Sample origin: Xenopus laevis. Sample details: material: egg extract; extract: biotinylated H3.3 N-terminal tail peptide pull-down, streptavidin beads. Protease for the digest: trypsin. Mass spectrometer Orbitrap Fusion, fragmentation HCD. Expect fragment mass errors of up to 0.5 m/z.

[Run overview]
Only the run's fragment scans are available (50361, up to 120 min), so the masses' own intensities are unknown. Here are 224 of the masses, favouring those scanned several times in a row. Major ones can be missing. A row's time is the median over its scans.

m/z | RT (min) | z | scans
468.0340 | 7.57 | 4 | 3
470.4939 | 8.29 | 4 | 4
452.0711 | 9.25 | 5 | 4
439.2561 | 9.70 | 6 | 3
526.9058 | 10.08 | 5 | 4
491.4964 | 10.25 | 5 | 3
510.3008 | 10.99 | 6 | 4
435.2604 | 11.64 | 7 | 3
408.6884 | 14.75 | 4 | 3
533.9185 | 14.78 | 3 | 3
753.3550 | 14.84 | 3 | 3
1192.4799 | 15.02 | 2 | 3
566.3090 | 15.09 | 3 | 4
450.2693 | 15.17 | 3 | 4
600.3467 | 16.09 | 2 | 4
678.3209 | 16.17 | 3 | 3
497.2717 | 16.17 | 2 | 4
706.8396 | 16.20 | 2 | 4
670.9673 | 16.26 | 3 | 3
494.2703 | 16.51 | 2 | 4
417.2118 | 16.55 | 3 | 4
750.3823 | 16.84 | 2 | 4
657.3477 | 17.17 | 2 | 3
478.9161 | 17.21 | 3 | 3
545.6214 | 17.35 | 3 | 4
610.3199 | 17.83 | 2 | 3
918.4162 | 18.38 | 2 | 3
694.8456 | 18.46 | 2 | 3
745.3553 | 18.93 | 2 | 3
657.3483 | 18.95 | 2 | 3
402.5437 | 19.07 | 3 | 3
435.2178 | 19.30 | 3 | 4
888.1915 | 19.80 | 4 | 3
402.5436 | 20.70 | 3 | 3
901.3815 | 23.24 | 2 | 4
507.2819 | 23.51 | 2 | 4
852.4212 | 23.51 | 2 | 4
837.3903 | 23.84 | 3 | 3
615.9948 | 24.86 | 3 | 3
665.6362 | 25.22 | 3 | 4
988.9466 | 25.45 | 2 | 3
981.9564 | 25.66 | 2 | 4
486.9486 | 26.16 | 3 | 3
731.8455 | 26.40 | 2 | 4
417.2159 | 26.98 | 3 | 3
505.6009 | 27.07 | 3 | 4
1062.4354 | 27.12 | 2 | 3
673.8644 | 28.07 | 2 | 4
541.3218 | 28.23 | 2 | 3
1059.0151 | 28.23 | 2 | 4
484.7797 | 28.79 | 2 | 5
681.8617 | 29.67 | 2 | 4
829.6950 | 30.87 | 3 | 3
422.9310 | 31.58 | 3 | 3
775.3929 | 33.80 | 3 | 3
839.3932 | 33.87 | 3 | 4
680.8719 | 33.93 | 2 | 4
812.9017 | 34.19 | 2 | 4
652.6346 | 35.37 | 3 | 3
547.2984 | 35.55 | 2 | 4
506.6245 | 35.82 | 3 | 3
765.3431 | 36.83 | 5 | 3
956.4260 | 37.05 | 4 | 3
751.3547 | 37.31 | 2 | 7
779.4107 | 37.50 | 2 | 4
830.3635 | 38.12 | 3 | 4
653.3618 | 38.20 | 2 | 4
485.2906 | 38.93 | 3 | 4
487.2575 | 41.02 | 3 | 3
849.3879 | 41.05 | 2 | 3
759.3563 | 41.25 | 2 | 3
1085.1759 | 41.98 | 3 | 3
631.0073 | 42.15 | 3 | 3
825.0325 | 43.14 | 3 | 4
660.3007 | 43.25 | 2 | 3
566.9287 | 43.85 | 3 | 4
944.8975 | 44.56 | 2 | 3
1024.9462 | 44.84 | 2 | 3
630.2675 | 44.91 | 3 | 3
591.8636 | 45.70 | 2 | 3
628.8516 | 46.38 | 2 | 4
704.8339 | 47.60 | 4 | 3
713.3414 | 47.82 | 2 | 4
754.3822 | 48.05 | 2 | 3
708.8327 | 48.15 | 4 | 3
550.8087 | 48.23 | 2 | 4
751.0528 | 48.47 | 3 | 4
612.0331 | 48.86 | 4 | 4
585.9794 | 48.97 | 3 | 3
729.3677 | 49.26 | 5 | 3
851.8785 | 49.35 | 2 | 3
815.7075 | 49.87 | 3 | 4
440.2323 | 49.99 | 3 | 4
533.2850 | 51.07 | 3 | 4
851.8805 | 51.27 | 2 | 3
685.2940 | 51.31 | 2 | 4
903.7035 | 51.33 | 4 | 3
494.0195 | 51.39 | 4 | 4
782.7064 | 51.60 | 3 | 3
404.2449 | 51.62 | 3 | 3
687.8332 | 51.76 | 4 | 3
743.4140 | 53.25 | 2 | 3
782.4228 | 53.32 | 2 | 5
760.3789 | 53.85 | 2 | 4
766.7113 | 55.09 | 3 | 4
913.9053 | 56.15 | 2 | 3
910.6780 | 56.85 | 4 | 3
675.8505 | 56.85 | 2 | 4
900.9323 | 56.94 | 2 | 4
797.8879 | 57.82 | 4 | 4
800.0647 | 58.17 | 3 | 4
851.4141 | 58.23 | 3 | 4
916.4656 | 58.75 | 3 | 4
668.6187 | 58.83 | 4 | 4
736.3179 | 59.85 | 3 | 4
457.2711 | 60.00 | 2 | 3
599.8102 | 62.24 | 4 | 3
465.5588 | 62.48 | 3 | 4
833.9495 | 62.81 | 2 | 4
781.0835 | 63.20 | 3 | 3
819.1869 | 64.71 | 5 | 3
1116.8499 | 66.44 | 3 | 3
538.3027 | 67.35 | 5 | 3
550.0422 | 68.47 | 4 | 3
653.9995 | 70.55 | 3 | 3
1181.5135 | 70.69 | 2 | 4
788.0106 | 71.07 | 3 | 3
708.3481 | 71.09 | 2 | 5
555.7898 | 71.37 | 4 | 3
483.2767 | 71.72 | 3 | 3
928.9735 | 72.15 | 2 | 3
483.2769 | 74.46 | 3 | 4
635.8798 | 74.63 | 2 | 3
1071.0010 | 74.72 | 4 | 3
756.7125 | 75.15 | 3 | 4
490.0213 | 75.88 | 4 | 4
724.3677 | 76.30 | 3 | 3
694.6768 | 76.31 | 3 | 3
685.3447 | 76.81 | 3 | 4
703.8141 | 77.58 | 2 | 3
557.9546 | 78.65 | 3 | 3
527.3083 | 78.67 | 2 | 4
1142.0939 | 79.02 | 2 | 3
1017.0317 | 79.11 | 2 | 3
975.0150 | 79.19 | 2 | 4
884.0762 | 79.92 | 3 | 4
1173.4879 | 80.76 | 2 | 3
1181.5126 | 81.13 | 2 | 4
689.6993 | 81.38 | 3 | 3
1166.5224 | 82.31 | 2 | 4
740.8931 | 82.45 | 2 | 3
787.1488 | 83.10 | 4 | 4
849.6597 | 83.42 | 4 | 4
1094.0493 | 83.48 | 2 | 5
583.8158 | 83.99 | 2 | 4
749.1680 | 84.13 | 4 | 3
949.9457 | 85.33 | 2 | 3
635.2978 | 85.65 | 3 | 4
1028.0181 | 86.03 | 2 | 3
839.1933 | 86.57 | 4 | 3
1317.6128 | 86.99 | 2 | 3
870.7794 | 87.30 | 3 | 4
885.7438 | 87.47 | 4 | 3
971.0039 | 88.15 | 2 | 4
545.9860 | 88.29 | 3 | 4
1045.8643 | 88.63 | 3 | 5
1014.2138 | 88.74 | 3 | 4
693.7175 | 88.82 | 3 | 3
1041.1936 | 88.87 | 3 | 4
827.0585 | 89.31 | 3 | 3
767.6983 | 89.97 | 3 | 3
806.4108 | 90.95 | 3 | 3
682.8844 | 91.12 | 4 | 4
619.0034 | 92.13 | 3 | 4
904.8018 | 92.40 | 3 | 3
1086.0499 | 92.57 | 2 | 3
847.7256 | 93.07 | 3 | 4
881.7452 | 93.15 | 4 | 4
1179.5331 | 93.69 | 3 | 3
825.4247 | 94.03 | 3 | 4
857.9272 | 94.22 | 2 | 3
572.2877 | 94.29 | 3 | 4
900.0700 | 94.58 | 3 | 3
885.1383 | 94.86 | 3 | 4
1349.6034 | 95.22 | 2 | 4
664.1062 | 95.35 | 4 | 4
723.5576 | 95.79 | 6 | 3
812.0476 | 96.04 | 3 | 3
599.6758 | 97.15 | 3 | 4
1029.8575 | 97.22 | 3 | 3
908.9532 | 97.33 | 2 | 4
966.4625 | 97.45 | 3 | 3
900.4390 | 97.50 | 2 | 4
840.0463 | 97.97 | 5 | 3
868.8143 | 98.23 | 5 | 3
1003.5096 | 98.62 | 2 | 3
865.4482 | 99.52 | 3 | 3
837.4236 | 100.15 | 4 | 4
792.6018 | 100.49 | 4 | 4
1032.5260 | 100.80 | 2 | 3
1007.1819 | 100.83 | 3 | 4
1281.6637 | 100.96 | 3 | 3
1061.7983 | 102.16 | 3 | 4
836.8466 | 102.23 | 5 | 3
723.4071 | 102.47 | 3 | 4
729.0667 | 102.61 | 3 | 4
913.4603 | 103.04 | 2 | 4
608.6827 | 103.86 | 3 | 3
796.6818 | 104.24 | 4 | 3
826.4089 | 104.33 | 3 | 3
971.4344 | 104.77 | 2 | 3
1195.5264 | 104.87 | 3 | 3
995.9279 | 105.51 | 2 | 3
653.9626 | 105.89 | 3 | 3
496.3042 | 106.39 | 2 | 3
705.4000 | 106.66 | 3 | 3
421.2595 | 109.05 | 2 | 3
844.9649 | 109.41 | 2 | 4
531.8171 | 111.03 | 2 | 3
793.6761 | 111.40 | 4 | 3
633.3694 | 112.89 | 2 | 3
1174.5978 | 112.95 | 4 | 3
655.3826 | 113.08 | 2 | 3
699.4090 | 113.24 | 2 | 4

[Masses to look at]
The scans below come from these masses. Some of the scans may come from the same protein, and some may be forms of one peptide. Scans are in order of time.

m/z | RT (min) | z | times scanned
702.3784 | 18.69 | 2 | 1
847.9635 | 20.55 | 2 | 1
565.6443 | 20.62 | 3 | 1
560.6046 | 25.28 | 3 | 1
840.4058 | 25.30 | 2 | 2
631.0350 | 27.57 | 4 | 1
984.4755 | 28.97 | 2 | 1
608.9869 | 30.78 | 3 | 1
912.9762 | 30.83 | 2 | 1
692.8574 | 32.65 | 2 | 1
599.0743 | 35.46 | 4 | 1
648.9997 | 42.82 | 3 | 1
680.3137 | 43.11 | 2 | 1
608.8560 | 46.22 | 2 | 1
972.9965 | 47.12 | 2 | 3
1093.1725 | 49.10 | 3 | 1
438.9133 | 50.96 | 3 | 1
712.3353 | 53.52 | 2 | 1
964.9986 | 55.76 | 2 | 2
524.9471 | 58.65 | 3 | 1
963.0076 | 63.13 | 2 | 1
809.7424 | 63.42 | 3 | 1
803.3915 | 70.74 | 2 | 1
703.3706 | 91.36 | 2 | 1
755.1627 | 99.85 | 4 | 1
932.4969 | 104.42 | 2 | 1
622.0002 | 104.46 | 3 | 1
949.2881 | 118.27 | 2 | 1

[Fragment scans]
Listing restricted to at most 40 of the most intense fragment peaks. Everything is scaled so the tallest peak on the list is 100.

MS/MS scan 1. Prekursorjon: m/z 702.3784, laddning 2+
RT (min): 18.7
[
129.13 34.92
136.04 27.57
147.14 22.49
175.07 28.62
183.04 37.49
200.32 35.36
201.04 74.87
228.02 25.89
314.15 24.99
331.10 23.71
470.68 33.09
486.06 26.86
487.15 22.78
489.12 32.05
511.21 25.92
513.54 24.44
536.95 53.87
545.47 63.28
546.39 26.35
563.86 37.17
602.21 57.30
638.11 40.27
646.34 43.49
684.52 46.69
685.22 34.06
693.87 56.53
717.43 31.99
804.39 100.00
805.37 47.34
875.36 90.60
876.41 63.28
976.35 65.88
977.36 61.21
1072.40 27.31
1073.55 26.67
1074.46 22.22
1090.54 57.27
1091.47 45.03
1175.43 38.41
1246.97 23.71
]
Candidates, best first:
#1 EALNTASATLKER [0.99]
Matched peaks:
mz,ion
804.39,y7
875.36,y8
201.04,b2
976.35,y9
545.47,y4 or y10^2+
876.41,y8 isotope
602.21,y11^2+
1090.54,y10
805.37,y7 isotope
1091.47,y10 isotope
646.34,y5
638.11,y12^2+
183.04,b2-H2O
717.43,y6
175.07,y1
511.21,b5-H2O
314.15,b3

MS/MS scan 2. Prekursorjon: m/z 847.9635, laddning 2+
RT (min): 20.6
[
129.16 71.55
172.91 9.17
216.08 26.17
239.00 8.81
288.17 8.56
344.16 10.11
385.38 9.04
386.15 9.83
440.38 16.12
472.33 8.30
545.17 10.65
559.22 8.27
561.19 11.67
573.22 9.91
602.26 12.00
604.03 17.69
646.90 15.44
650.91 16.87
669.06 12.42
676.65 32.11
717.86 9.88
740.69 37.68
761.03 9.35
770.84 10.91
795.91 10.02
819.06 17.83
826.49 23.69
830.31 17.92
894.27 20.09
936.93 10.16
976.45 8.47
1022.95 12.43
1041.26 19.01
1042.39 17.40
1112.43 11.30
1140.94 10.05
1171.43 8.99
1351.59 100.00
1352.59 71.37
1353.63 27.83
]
Candidates, best first:
#1 SQKPAAASQPAIEVAAR [0.90]
Matched peaks:
mz,ion
1351.59,y14
1352.59,y14 isotope
740.69,y15^2+
676.65,y14^2+
216.08,b2
826.49,y8
1041.26,y10
1112.43,y11
545.17,y5
344.16,b3
761.03,b16^2+

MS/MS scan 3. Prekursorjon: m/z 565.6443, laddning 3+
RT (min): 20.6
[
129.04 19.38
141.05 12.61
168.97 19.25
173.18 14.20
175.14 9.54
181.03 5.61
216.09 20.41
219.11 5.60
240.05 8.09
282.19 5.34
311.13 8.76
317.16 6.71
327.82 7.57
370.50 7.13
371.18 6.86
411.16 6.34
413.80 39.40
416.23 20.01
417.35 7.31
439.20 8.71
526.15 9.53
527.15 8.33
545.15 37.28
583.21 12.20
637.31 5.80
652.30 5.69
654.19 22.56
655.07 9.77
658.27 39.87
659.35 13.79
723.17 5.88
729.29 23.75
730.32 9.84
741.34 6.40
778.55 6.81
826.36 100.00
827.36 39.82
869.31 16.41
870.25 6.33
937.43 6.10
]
Same neutral mass as scan 2, in a different charge state and at about the same time. Recurring here: that scan's b2, y5 and y8.
Candidates, best first:
#1 SQKPAAASQPAIEVAAR [0.99]
Matched peaks:
mz,ion
826.36,y8
658.27,y6
827.36,y8 isotope
413.80,y8^2+
545.15,y5
729.29,y7
654.19,b7
216.09,b2
416.23,y4
869.31,b9
659.35,y6 isotope
583.21,b6
730.32,y7 isotope
655.07,b7 isotope
175.14,y1
327.82,b7^2+
417.35,y4 isotope
371.18,b8^2+
317.16,y3
741.34,b8
870.25,b9 isotope
937.43,y9-NH3
637.31,b7-NH3

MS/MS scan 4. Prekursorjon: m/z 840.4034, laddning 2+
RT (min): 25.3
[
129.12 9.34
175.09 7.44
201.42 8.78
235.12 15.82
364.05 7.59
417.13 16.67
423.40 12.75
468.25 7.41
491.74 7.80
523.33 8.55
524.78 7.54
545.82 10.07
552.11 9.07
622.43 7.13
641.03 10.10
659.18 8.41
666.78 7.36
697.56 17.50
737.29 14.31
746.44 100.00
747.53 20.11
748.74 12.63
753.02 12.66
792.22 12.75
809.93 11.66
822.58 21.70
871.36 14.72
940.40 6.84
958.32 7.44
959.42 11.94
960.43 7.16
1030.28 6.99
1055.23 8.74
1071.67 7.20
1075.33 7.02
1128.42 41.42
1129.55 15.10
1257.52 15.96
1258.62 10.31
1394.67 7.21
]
Candidates, best first:
#1 TSPHEGLSGNPADLER [0.99]
Matched peaks:
mz,ion
746.44,y14^2+
1128.42,y11
417.13,y3
1257.52,y12
1129.55,y11 isotope
871.36,y8
737.29,y14-H2O^2+
792.22,b8-NH3
1258.62,y12 isotope
552.11,b5
175.09,y1
958.32,y9
1394.67,y13
940.40,y9-H2O

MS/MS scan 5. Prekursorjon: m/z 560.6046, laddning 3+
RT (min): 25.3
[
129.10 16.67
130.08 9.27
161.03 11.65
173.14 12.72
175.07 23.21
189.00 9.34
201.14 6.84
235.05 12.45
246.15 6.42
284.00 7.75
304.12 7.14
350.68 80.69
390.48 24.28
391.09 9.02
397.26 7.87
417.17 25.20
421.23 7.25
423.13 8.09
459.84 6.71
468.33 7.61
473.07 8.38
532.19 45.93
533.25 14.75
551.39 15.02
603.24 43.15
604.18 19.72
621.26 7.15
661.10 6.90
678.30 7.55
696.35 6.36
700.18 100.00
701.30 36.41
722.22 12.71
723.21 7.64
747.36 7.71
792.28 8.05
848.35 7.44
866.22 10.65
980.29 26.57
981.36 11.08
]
Candidates, best first:
#1 TSPHEGLSGNPADLER [0.99]
Matched peaks:
mz,ion
700.18,y6
350.68,y6^2+
532.19,y4
603.24,y5
701.30,y6 isotope
980.29,b10
417.17,y3
175.07,y1
604.18,y5 isotope
533.25,y4 isotope
722.22,b7
161.03,a2
981.36,b10 isotope
866.22,b9
189.00,b2
423.13,b4
723.21,b7 isotope
848.35,b9-H2O
304.12,y2

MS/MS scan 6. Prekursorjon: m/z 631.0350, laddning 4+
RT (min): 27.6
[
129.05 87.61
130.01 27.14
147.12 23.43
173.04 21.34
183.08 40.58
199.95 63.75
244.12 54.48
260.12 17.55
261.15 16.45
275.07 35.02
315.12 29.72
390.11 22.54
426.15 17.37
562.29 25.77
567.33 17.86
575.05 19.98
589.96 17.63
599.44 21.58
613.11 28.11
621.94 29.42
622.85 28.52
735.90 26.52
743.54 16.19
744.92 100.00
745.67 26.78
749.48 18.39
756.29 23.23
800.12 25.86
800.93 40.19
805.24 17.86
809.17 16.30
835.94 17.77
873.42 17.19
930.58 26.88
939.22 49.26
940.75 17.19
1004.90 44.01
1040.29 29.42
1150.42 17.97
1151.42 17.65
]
Candidates, best first:
#1 AQDGAAMEMQPLKSEEGADGDDKK [0.99]
Matched peaks:
mz,ion
744.92,y14^2+
129.05,y1-H2O
199.95,b2
939.22,y17^2+
1004.90,y18^2+
183.08,b2-NH3
275.07,y2
315.12,b3
1040.29,y19^2+
613.11,b12-H2O^2+
735.90,y14-H2O^2+
562.29,y5
147.12,y1
756.29,b8-H2O
390.11,y3
1150.42,y11
805.24,y8
426.15,b5-NH3
809.17,y15^2+

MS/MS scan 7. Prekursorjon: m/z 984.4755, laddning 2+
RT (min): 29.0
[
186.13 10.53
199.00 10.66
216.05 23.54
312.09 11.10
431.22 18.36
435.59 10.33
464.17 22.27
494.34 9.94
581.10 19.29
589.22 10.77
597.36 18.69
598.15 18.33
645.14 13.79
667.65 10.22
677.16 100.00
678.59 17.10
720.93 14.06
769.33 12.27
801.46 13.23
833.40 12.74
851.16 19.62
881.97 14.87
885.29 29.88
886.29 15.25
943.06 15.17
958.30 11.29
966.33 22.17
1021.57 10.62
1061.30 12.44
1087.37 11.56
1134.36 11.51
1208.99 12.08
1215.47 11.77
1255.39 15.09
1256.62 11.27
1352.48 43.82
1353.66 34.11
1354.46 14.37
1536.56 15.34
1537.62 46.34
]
Candidates, best first:
#1 TNTNPSPPASDGPPAVSETK picked at isotope +1 [0.90]
Matched peaks:
mz,ion
677.16,y14^2+
1352.48,y14
1353.66,y14 isotope
885.29,y9
216.05,b2
464.17,y4
431.22,b4
1536.56,y16
886.29,y9 isotope
1255.39,y13
1087.37,y11
199.00,b2-NH3

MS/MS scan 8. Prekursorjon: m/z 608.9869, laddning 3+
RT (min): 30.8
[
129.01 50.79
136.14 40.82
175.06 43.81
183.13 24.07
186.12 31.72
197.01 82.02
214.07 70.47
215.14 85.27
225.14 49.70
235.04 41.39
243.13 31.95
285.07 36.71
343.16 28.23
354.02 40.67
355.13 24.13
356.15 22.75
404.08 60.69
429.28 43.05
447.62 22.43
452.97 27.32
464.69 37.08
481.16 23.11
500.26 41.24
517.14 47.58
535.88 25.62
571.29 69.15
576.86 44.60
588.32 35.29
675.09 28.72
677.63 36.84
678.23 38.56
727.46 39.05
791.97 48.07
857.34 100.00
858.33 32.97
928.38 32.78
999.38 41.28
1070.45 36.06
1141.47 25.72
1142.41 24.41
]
Candidates, best first:
#1 ELEVNVAAAAPDKNQQK [0.99]
Matched peaks:
mz,ion
857.34,y7
215.14,a2
571.29,y11^2+
129.01,y1-H2O
791.97,y15^2+
517.14,y4
429.28,y7^2+
999.38,y9
500.26,y9^2+
727.46,y14^2+
678.23,y13^2+
464.69,y8^2+
1070.45,y10
858.33,y7 isotope
928.38,y8
243.13,b2
452.97,b4-H2O
1141.47,y11
535.88,y10^2+

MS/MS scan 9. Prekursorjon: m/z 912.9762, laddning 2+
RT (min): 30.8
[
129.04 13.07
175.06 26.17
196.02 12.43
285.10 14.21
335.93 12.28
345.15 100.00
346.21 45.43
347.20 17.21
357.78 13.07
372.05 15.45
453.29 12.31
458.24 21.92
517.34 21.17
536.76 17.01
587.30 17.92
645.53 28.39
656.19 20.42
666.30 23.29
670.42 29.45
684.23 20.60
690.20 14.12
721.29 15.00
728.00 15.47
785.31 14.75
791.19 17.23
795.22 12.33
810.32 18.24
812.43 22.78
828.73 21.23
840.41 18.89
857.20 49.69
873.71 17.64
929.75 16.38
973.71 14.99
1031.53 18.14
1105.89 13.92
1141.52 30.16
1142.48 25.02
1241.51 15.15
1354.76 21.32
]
Same neutral mass as scan 8, in a different charge state and at about the same time. Recurring here: that scan's y4, y7 and y11.
Candidates, best first:
#1 ELEVNVAAAAPDKNQQK [0.90]
Matched peaks:
mz,ion
857.20,y7
1141.52,y11
645.53,y5
1142.48,y11 isotope
666.30,b6-H2O
1354.76,y13
517.34,y4
684.23,b6
372.05,b3
129.04,y1-H2O
453.29,b4-H2O

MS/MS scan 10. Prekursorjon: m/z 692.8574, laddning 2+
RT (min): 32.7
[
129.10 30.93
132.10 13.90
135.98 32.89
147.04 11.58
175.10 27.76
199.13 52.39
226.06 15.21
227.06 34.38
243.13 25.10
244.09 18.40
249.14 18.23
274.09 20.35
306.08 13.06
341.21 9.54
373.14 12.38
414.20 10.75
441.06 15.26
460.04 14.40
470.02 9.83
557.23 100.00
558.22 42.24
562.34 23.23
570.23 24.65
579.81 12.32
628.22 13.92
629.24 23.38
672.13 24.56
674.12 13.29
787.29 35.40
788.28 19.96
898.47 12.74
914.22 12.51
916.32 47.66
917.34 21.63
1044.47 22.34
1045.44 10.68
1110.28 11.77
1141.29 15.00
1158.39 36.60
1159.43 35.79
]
Candidates, best first:
#1 LINQEDDPSVVR [0.99]
Matched peaks:
mz,ion
557.23,y5
199.13,a2
916.32,y8
558.22,y5 isotope
1158.39,y10
787.29,y7
227.06,b2
175.10,y1
570.23,a5
672.13,y6
1044.47,y9
917.34,y8 isotope
274.09,y2
788.28,y7 isotope
373.14,y3
579.81,y10^2+
1045.44,y9 isotope
341.21,b3

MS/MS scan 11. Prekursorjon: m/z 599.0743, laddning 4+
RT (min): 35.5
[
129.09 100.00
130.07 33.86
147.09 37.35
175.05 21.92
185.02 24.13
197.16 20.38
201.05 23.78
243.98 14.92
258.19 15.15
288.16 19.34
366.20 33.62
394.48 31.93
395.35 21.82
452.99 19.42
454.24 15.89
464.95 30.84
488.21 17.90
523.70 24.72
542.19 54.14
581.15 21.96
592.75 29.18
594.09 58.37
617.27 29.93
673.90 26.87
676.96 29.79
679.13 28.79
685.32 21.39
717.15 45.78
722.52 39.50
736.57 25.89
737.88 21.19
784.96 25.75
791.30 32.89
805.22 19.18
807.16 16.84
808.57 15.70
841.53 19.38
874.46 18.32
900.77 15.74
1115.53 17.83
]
Candidates, best first:
#1 VEHVEVTKDQILQEKEAELR [0.99]
Matched peaks:
mz,ion
594.09,b5
722.52,y18^3+
366.20,b3
464.95,b4 or b12^3+
617.27,y5
676.96,y17^3+
679.13,y11^2+
736.57,y12^2+
201.05,a2
175.05,y1
452.99,y11^3+ or b8-H2O^2+
288.16,y2
874.46,y7
488.21,y4
1115.53,y9
900.77,y15^2+

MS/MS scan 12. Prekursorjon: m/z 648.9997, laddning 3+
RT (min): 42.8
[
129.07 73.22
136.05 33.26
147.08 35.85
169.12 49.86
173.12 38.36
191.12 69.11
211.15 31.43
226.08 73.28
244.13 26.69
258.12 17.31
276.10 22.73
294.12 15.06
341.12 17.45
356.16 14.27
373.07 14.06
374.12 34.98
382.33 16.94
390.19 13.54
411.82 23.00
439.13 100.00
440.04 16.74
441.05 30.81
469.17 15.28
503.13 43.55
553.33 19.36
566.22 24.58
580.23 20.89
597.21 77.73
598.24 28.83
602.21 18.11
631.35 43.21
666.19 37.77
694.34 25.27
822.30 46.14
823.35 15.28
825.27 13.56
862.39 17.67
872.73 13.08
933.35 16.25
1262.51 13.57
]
Candidates, best first:
#1 GAKPDQPQPPVM(ox)PQPVATA [0.90]
Matched peaks:
mz,ion
597.21,b6
129.07,b2
191.12,y2
822.30,b8
598.24,b6 isotope
244.13,y3-H2O
694.34,b7
411.82,b8^2+
580.23,b6-NH3
469.17,b5
823.35,b8 isotope
1262.51,b12

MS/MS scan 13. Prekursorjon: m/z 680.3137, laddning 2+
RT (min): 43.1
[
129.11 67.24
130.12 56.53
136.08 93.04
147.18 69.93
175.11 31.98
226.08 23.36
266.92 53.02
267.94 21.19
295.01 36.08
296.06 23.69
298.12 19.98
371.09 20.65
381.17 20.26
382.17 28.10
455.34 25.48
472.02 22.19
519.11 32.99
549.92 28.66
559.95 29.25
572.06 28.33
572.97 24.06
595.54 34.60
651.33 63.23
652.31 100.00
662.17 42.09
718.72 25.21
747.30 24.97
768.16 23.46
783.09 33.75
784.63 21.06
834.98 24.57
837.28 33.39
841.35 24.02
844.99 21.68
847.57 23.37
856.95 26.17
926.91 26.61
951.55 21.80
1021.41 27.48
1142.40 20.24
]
Candidates, best first: unidentified

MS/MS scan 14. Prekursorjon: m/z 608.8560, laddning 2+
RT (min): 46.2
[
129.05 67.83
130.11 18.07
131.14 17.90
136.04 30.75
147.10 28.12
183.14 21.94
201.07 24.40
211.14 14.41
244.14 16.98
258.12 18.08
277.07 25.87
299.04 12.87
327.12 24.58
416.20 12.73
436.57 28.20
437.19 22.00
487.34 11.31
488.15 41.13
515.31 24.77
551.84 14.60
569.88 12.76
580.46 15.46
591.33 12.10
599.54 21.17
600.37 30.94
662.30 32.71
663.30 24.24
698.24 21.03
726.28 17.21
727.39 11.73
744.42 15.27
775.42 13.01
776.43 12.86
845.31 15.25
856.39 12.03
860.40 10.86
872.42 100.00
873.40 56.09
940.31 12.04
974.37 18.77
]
Candidates, best first:
#1 EGGTPLFVLRK [0.99]
Matched peaks:
mz,ion
872.42,y7
129.05,y1-H2O
873.40,y7 isotope
662.30,y5
147.10,y1
515.31,y4
327.12,b4-H2O
244.14,b3
775.42,y6
416.20,y3
487.34,y8^2+

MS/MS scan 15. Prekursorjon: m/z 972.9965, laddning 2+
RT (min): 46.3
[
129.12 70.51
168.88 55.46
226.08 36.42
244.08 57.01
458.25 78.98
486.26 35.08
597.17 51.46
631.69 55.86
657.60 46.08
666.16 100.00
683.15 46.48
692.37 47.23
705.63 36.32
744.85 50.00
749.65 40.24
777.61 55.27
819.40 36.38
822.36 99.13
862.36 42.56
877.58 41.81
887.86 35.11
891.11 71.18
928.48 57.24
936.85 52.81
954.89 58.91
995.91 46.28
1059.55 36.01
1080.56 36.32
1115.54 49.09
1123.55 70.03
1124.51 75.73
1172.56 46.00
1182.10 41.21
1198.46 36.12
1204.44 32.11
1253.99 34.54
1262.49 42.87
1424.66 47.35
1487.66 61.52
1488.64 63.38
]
Same neutral mass as scan 12, at another charge, but 3 min later. Shared peaks include scan 12's b2, b6, b8 and b12.
Candidates, best first:
#1 GAKPDQPQPPVM(ox)PQPVATA [0.90]
Matched peaks:
mz,ion
822.36,b8
458.25,y5
129.12,b2
1123.55,y11
1488.64,b14 isotope
1487.66,b14
928.48,b18^2+
597.17,b6
1115.54,b11
1262.49,b12

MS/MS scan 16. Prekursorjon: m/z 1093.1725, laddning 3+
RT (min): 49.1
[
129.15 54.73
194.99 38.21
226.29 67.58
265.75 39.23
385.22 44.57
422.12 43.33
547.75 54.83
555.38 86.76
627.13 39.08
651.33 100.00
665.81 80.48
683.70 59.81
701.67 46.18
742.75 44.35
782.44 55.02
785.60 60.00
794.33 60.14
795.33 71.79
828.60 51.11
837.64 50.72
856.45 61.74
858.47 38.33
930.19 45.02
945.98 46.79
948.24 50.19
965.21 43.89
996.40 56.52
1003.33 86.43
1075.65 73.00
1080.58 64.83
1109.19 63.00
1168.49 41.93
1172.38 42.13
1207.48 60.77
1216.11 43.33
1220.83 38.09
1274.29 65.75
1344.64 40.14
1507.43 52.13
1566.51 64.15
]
Candidates, best first: not identified

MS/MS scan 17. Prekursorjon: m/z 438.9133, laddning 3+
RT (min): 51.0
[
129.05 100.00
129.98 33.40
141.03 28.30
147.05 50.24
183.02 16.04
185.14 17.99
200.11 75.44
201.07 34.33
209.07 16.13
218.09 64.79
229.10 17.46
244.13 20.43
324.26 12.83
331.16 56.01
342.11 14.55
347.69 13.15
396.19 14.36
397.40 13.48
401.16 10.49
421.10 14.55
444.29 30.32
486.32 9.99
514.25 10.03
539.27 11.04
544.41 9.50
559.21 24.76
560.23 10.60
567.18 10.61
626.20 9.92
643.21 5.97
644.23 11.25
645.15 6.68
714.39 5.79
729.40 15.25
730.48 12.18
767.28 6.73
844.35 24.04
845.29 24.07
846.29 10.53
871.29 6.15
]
Candidates, best first:
#1 NIDKDGLDLLAK [0.99]
Matched peaks:
mz,ion
129.05,y1-H2O
200.11,a2 or y2-H2O
218.09,y2
331.16,y3
147.05,y1
444.29,y4
559.21,y5
844.35,y8
729.40,y7
560.23,y5 isotope
401.16,y11^3+
626.20,b6-NH3
544.41,y10^2+
871.29,b8
643.21,b6

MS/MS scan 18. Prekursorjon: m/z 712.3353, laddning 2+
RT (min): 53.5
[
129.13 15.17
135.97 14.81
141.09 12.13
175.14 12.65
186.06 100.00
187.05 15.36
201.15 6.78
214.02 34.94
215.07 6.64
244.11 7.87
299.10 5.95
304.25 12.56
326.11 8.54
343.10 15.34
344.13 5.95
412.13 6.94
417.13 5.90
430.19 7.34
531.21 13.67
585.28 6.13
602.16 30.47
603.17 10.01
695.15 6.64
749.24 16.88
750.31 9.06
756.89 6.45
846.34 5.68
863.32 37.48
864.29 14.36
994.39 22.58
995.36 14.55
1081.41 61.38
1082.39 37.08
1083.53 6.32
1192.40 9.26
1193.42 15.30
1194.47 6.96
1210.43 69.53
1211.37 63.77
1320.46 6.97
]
Candidates, best first:
#1 NVESMNFANIER [0.99]
Matched peaks:
mz,ion
186.06,a2
1210.43,y10
1211.37,y10 isotope
1081.41,y9
863.32,y7
1082.39,y9 isotope
214.02,b2
602.16,y5
994.39,y8
749.24,y6
343.10,b3
1193.42,y10-NH3
995.36,y8 isotope
864.29,y7 isotope
531.21,y4
175.14,y1
304.25,y2
603.17,y5 isotope
1192.40,y10-H2O
750.31,y6 isotope
326.11,b3-NH3
430.19,b4
1194.47,y10-NH3 isotope
412.13,b4-H2O
585.28,y5-NH3
417.13,y3
846.34,y7-NH3

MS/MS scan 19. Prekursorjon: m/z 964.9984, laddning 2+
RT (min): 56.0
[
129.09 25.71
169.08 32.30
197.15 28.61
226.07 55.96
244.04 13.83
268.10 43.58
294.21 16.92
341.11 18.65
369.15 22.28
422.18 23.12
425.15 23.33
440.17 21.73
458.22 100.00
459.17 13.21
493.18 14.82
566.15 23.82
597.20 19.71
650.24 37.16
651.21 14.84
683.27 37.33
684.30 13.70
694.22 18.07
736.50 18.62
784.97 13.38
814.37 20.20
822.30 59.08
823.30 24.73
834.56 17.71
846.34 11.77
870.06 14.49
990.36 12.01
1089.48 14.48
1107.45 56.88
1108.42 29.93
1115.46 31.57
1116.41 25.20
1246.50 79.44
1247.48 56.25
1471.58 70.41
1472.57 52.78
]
Against scan 12, the neutral mass is about 16.00 Da lighter. The peaks in common include scan 12's b2, b6, b7 and b8. Shifted by that mass: scan 12's b12 to 1246.50.
Candidates, best first:
#1 GAKPDQPQPPVMPQPVATA [0.99]
Matched peaks:
mz,ion
458.22,y5
1246.50,b12
1471.58,b14
822.30,b8
1107.45,y11
1247.48,b12 isotope
1472.57,b14 isotope
683.27,y7
1115.46,b11
1108.42,y11 isotope
129.09,b2
1116.41,b11 isotope
823.30,b8 isotope
440.17,y5-H2O
814.37,y8
597.20,b6
736.50,b14^2+
694.22,b7
834.56,b16^2+
870.06,b17^2+
1089.48,y11-H2O
244.04,y3-H2O
684.30,y7 isotope
784.97,b15^2+
459.17,y5 isotope

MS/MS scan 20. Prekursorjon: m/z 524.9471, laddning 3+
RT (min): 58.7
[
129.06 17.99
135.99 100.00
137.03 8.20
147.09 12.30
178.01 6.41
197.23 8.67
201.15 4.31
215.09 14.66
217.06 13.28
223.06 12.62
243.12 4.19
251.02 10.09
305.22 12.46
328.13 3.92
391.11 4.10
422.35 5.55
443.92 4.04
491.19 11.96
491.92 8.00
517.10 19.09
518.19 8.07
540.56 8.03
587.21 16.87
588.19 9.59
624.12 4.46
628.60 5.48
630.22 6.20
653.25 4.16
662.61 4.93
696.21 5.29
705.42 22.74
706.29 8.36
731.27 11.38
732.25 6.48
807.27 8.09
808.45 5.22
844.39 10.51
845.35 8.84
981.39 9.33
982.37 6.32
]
Candidates, best first:
#1 YSEIVHLTLPDGTK [0.99]
Matched peaks:
mz,ion
135.99,imm. Y
705.42,y13^2+
517.10,y5
129.06,y1-H2O
223.06,a2
305.22,y3
147.09,y1
491.19,y9^2+
731.27,y7
844.39,y8
251.02,b2
981.39,y9
518.19,y5 isotope
540.56,y10^2+
732.25,y7 isotope
982.37,y9 isotope
630.22,y6
696.21,y13-H2O^2+
328.13,y9^3+

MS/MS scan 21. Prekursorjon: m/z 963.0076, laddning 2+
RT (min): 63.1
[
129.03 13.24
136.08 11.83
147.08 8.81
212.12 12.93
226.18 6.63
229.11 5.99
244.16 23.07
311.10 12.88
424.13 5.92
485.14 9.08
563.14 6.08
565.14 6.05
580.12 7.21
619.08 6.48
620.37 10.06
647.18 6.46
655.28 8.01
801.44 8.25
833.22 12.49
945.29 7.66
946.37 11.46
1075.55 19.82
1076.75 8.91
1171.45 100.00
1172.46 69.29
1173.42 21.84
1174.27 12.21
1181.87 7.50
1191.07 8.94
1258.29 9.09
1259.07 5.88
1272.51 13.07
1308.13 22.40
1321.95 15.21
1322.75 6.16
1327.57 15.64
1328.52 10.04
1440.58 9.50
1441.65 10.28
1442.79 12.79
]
Candidates, best first:
#1 SSPNVLGVPGTDATVVQQR [0.90]
Matched peaks:
mz,ion
1171.45,y11
1172.46,y11 isotope
244.16,a3
1327.57,y13
833.22,b9-H2O
1441.65,y14 isotope
1328.52,y13 isotope
1440.58,y14
485.14,b5
147.08,a2
801.44,y7
655.28,b7
580.12,b6-H2O

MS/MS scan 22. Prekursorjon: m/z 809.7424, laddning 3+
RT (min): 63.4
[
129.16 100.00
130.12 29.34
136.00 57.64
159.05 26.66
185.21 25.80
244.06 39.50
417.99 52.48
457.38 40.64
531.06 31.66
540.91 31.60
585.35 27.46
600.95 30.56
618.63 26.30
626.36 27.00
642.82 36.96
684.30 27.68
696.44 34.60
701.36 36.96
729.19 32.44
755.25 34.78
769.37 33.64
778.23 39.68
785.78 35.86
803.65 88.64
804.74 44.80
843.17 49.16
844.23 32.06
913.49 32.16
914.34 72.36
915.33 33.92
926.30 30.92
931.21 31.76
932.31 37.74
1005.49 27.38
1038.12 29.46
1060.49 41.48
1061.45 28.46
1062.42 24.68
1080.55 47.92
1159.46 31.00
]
Candidates, best first:
#1 TVNHDFEAPSVAVEETPSVAISK [0.90]
Matched peaks:
mz,ion
803.65,prec-H2O^3+
914.34,b8
417.99,y4
843.17,b7
1060.49,y10
701.36,y7
915.33,b8 isotope
844.23,b7 isotope
931.21,y9 or y18^2+
1159.46,y11
1061.45,y10 isotope
684.30,b13^2+ or y7-NH3
1005.49,b19^2+

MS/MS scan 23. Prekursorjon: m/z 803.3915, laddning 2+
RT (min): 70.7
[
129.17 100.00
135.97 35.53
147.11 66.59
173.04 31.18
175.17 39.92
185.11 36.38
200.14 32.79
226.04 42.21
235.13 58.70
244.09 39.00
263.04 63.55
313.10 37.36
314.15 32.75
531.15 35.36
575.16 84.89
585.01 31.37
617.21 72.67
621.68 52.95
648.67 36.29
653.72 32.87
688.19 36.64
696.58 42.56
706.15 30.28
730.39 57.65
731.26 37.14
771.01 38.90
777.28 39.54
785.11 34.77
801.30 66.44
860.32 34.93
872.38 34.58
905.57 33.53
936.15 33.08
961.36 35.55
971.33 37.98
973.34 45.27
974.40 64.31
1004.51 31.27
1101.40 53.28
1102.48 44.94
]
Candidates, best first:
#1 DFIEQTAALSPEER [0.99]
Matched peaks:
mz,ion
617.21,y5
801.30,y7
263.04,b2
235.13,a2
730.39,y6
1101.40,y10
973.34,y9
1102.48,y10 isotope
175.17,y1
872.38,y8

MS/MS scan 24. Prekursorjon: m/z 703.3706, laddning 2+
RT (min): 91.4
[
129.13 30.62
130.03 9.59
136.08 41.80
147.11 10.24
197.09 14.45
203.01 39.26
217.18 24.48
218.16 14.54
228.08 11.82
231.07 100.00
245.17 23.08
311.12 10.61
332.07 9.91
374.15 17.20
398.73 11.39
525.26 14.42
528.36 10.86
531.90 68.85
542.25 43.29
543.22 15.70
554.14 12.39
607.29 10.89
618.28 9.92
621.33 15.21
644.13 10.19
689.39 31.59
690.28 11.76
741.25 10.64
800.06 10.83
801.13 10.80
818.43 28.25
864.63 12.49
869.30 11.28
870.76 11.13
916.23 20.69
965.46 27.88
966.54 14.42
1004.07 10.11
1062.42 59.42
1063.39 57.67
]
Candidates, best first:
#1 TEIPFEFPLNAK [0.99]
Matched peaks:
mz,ion
231.07,b2
531.90,y9^2+
1062.42,y9
542.25,y5
203.01,a2
689.39,y6
129.13,y1-H2O
818.43,y7
965.46,y8
543.22,y5 isotope
218.16,y2
525.26,y5-NH3
966.54,y8 isotope
690.28,y6 isotope
147.11,y1
332.07,y3

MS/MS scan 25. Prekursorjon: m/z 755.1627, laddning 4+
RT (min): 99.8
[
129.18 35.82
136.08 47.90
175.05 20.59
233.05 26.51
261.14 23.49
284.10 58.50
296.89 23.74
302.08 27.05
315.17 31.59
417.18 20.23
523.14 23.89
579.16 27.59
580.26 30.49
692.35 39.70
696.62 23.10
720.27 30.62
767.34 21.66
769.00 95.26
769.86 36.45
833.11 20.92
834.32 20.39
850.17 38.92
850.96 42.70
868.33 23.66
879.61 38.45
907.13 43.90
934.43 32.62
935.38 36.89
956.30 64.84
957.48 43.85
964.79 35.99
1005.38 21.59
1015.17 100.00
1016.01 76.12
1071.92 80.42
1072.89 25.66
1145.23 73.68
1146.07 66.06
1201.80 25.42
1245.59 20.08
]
Candidates, best first:
#1 STLINSLFLTDLYPERVVPGAADKIER [0.99]
Matched peaks:
mz,ion
1015.17,y18^2+
769.00,y14^2+
1071.92,y19^2+
1145.23,y20^2+
956.30,y9
284.10,b3-H2O
136.08,imm. Y
907.13,y16^2+
957.48,y9 isotope
850.17,y15^2+
964.79,y17^2+
720.27,y13^2+
302.08,b3
1201.80,y21^2+
175.05,y1
417.18,y3
1245.59,y22^2+

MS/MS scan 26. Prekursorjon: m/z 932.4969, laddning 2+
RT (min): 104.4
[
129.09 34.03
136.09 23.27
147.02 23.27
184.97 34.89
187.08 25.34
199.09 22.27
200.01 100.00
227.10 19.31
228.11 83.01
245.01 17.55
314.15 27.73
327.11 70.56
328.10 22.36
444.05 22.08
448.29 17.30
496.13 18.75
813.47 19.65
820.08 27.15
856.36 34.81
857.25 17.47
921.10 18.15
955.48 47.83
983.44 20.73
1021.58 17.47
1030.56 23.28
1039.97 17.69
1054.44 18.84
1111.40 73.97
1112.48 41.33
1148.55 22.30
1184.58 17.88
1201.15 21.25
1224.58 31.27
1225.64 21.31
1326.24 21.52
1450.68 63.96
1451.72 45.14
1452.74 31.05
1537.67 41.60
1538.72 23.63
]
Candidates, best first:
#1 NLVSPELGVVFFNTAEK [0.99]
Matched peaks:
mz,ion
200.01,a2
228.11,b2
1111.40,y10
327.11,b3
1450.68,y13
955.48,y8
1451.72,y13 isotope
1537.67,y14
1112.48,y10 isotope
856.36,y7
129.09,y1-H2O
1224.58,y11
1538.72,y14 isotope
147.02,y1
1225.64,y11 isotope
1054.44,y9
857.25,y7 isotope
448.29,y4

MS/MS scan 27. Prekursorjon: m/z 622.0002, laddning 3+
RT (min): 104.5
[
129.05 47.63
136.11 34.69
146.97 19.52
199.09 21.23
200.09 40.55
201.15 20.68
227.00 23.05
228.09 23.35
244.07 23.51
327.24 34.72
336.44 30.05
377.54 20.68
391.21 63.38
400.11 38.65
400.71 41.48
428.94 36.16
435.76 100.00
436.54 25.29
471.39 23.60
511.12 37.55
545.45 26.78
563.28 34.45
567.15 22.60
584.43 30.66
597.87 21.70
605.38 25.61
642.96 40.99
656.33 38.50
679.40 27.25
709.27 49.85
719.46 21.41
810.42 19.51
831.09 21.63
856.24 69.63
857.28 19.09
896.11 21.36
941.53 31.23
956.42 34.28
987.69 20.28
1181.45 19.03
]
The same neutral mass as scan 26, at another charge and at about the same time. The peaks in common include scan 26's b2, b3, y1 and y7.
Candidates, best first:
#1 NLVSPELGVVFFNTAEK [0.90]
Matched peaks:
mz,ion
856.24,y7
709.27,y6
129.05,y1-H2O
642.96,b12-H2O^2+
200.09,a2
511.12,b5
428.94,y7^2+
327.24,b3
228.09,b2
146.97,y1
810.42,b8
857.28,y7 isotope

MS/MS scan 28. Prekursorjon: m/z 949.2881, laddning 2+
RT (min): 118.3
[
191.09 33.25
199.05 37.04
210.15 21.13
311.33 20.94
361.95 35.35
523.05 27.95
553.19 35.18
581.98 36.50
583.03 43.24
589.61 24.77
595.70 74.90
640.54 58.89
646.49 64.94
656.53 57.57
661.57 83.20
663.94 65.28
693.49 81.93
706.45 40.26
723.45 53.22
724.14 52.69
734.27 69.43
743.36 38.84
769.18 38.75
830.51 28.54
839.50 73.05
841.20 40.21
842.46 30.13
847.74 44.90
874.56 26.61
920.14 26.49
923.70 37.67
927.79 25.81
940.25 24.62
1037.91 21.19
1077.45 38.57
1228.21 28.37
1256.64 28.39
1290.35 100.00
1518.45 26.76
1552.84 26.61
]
Candidates, best first: none found

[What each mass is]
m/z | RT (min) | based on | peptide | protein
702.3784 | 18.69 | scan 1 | EALNTASATLKER | smc4
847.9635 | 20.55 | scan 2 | SQKPAAASQPAIEVAAR | eef1d
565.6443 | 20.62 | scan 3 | SQKPAAASQPAIEVAAR | eef1d
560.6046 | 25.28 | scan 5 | TSPHEGLSGNPADLER | atp2b1.S
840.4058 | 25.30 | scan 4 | TSPHEGLSGNPADLER | atp2b1.S
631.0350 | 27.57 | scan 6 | AQDGAAMEMQPLKSEEGADGDDKK | atp2b1.S
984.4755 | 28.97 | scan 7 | TNTNPSPPASDGPPAVSETK picked at isotope +1 | bin1.S
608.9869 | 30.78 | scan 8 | ELEVNVAAAAPDKNQQK | smc4
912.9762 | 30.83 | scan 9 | ELEVNVAAAAPDKNQQK | smc4
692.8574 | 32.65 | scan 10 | LINQEDDPSVVR | Microtubule-associated protein 1S (A0A1L8HXF7)
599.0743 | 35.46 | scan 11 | VEHVEVTKDQILQEKEAELR | sept2-a
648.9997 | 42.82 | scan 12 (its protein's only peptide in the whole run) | GAKPDQPQPPVM(ox)PQPVATA | rps3-b (rests on one peptide)
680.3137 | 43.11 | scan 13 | unknown | -
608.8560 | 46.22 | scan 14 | EGGTPLFVLRK | dlst.L
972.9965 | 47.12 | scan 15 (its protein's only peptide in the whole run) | GAKPDQPQPPVM(ox)PQPVATA | rps3-b (rests on one peptide)
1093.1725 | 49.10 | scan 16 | unknown | -
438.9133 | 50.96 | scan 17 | NIDKDGLDLLAK | cdk1-a
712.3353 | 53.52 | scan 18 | NVESMNFANIER | a variant or close relative of dlst.L
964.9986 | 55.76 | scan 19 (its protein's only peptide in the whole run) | GAKPDQPQPPVMPQPVATA | rps3-b (rests on one peptide)
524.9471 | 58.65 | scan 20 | YSEIVHLTLPDGTK | atp6v1b2.S
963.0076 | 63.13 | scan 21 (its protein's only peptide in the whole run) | SSPNVLGVPGTDATVVQQR | wdr91.L (rests on one peptide)
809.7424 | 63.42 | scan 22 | TVNHDFEAPSVAVEETPSVAISK | bin1.S
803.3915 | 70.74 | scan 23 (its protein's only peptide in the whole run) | DFIEQTAALSPEER | uchl1.L (rests on one peptide)
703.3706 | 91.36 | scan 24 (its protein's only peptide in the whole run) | TEIPFEFPLNAK | Vacuolar protein sorting-associated protein 26C (A0A974DKV1) (rests on one peptide)
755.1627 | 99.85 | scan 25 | STLINSLFLTDLYPERVVPGAADKIER | sept2-a
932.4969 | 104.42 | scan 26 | NLVSPELGVVFFNTAEK | Microtubule-associated protein 1S (A0A1L8HXF7)
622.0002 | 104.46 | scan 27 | NLVSPELGVVFFNTAEK | Microtubule-associated protein 1S (A0A1L8HXF7)
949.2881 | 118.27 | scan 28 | unknown | -

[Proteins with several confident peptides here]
- Scans 1, 8 and 9: 2 peptides of Structural maintenance of chromosomes protein 4 (smc4, P50532). These scans cover residues 519-531 and 835-851 of its 1290 residues.
- Scans 4, 5 and 6: 2 peptides of Calcium-transporting ATPase (atp2b1.S, A0A8J0UXS3). These scans cover residues 62-77 and 321-344 of its 1243 residues.
- Scans 7 and 22: 2 peptides of Myc box-dependent-interacting protein 1 (bin1.S, A0A8J1LVQ7). These scans cover residues 318-360 of its 623 residues.
- Scans 10, 26 and 27: 2 peptides of Microtubule-associated protein 1S (LOC108713401, A0A1L8HXF7). These scans cover residues 324-352 of its 1315 residues.
- Scans 11 and 25: 2 peptides of Septin-2A (sept2-a, Q9DE33). These scans cover residues 50-76 and 312-331 of its 356 residues.
- Scans 14 and 18: 2 peptides of Dihydrolipoyllysine-residue succinyltransferase component of 2-oxoglutarate dehydrogenase complex, mitochondrial (dlst.L, A0A8J0TJJ4) or of its close relatives.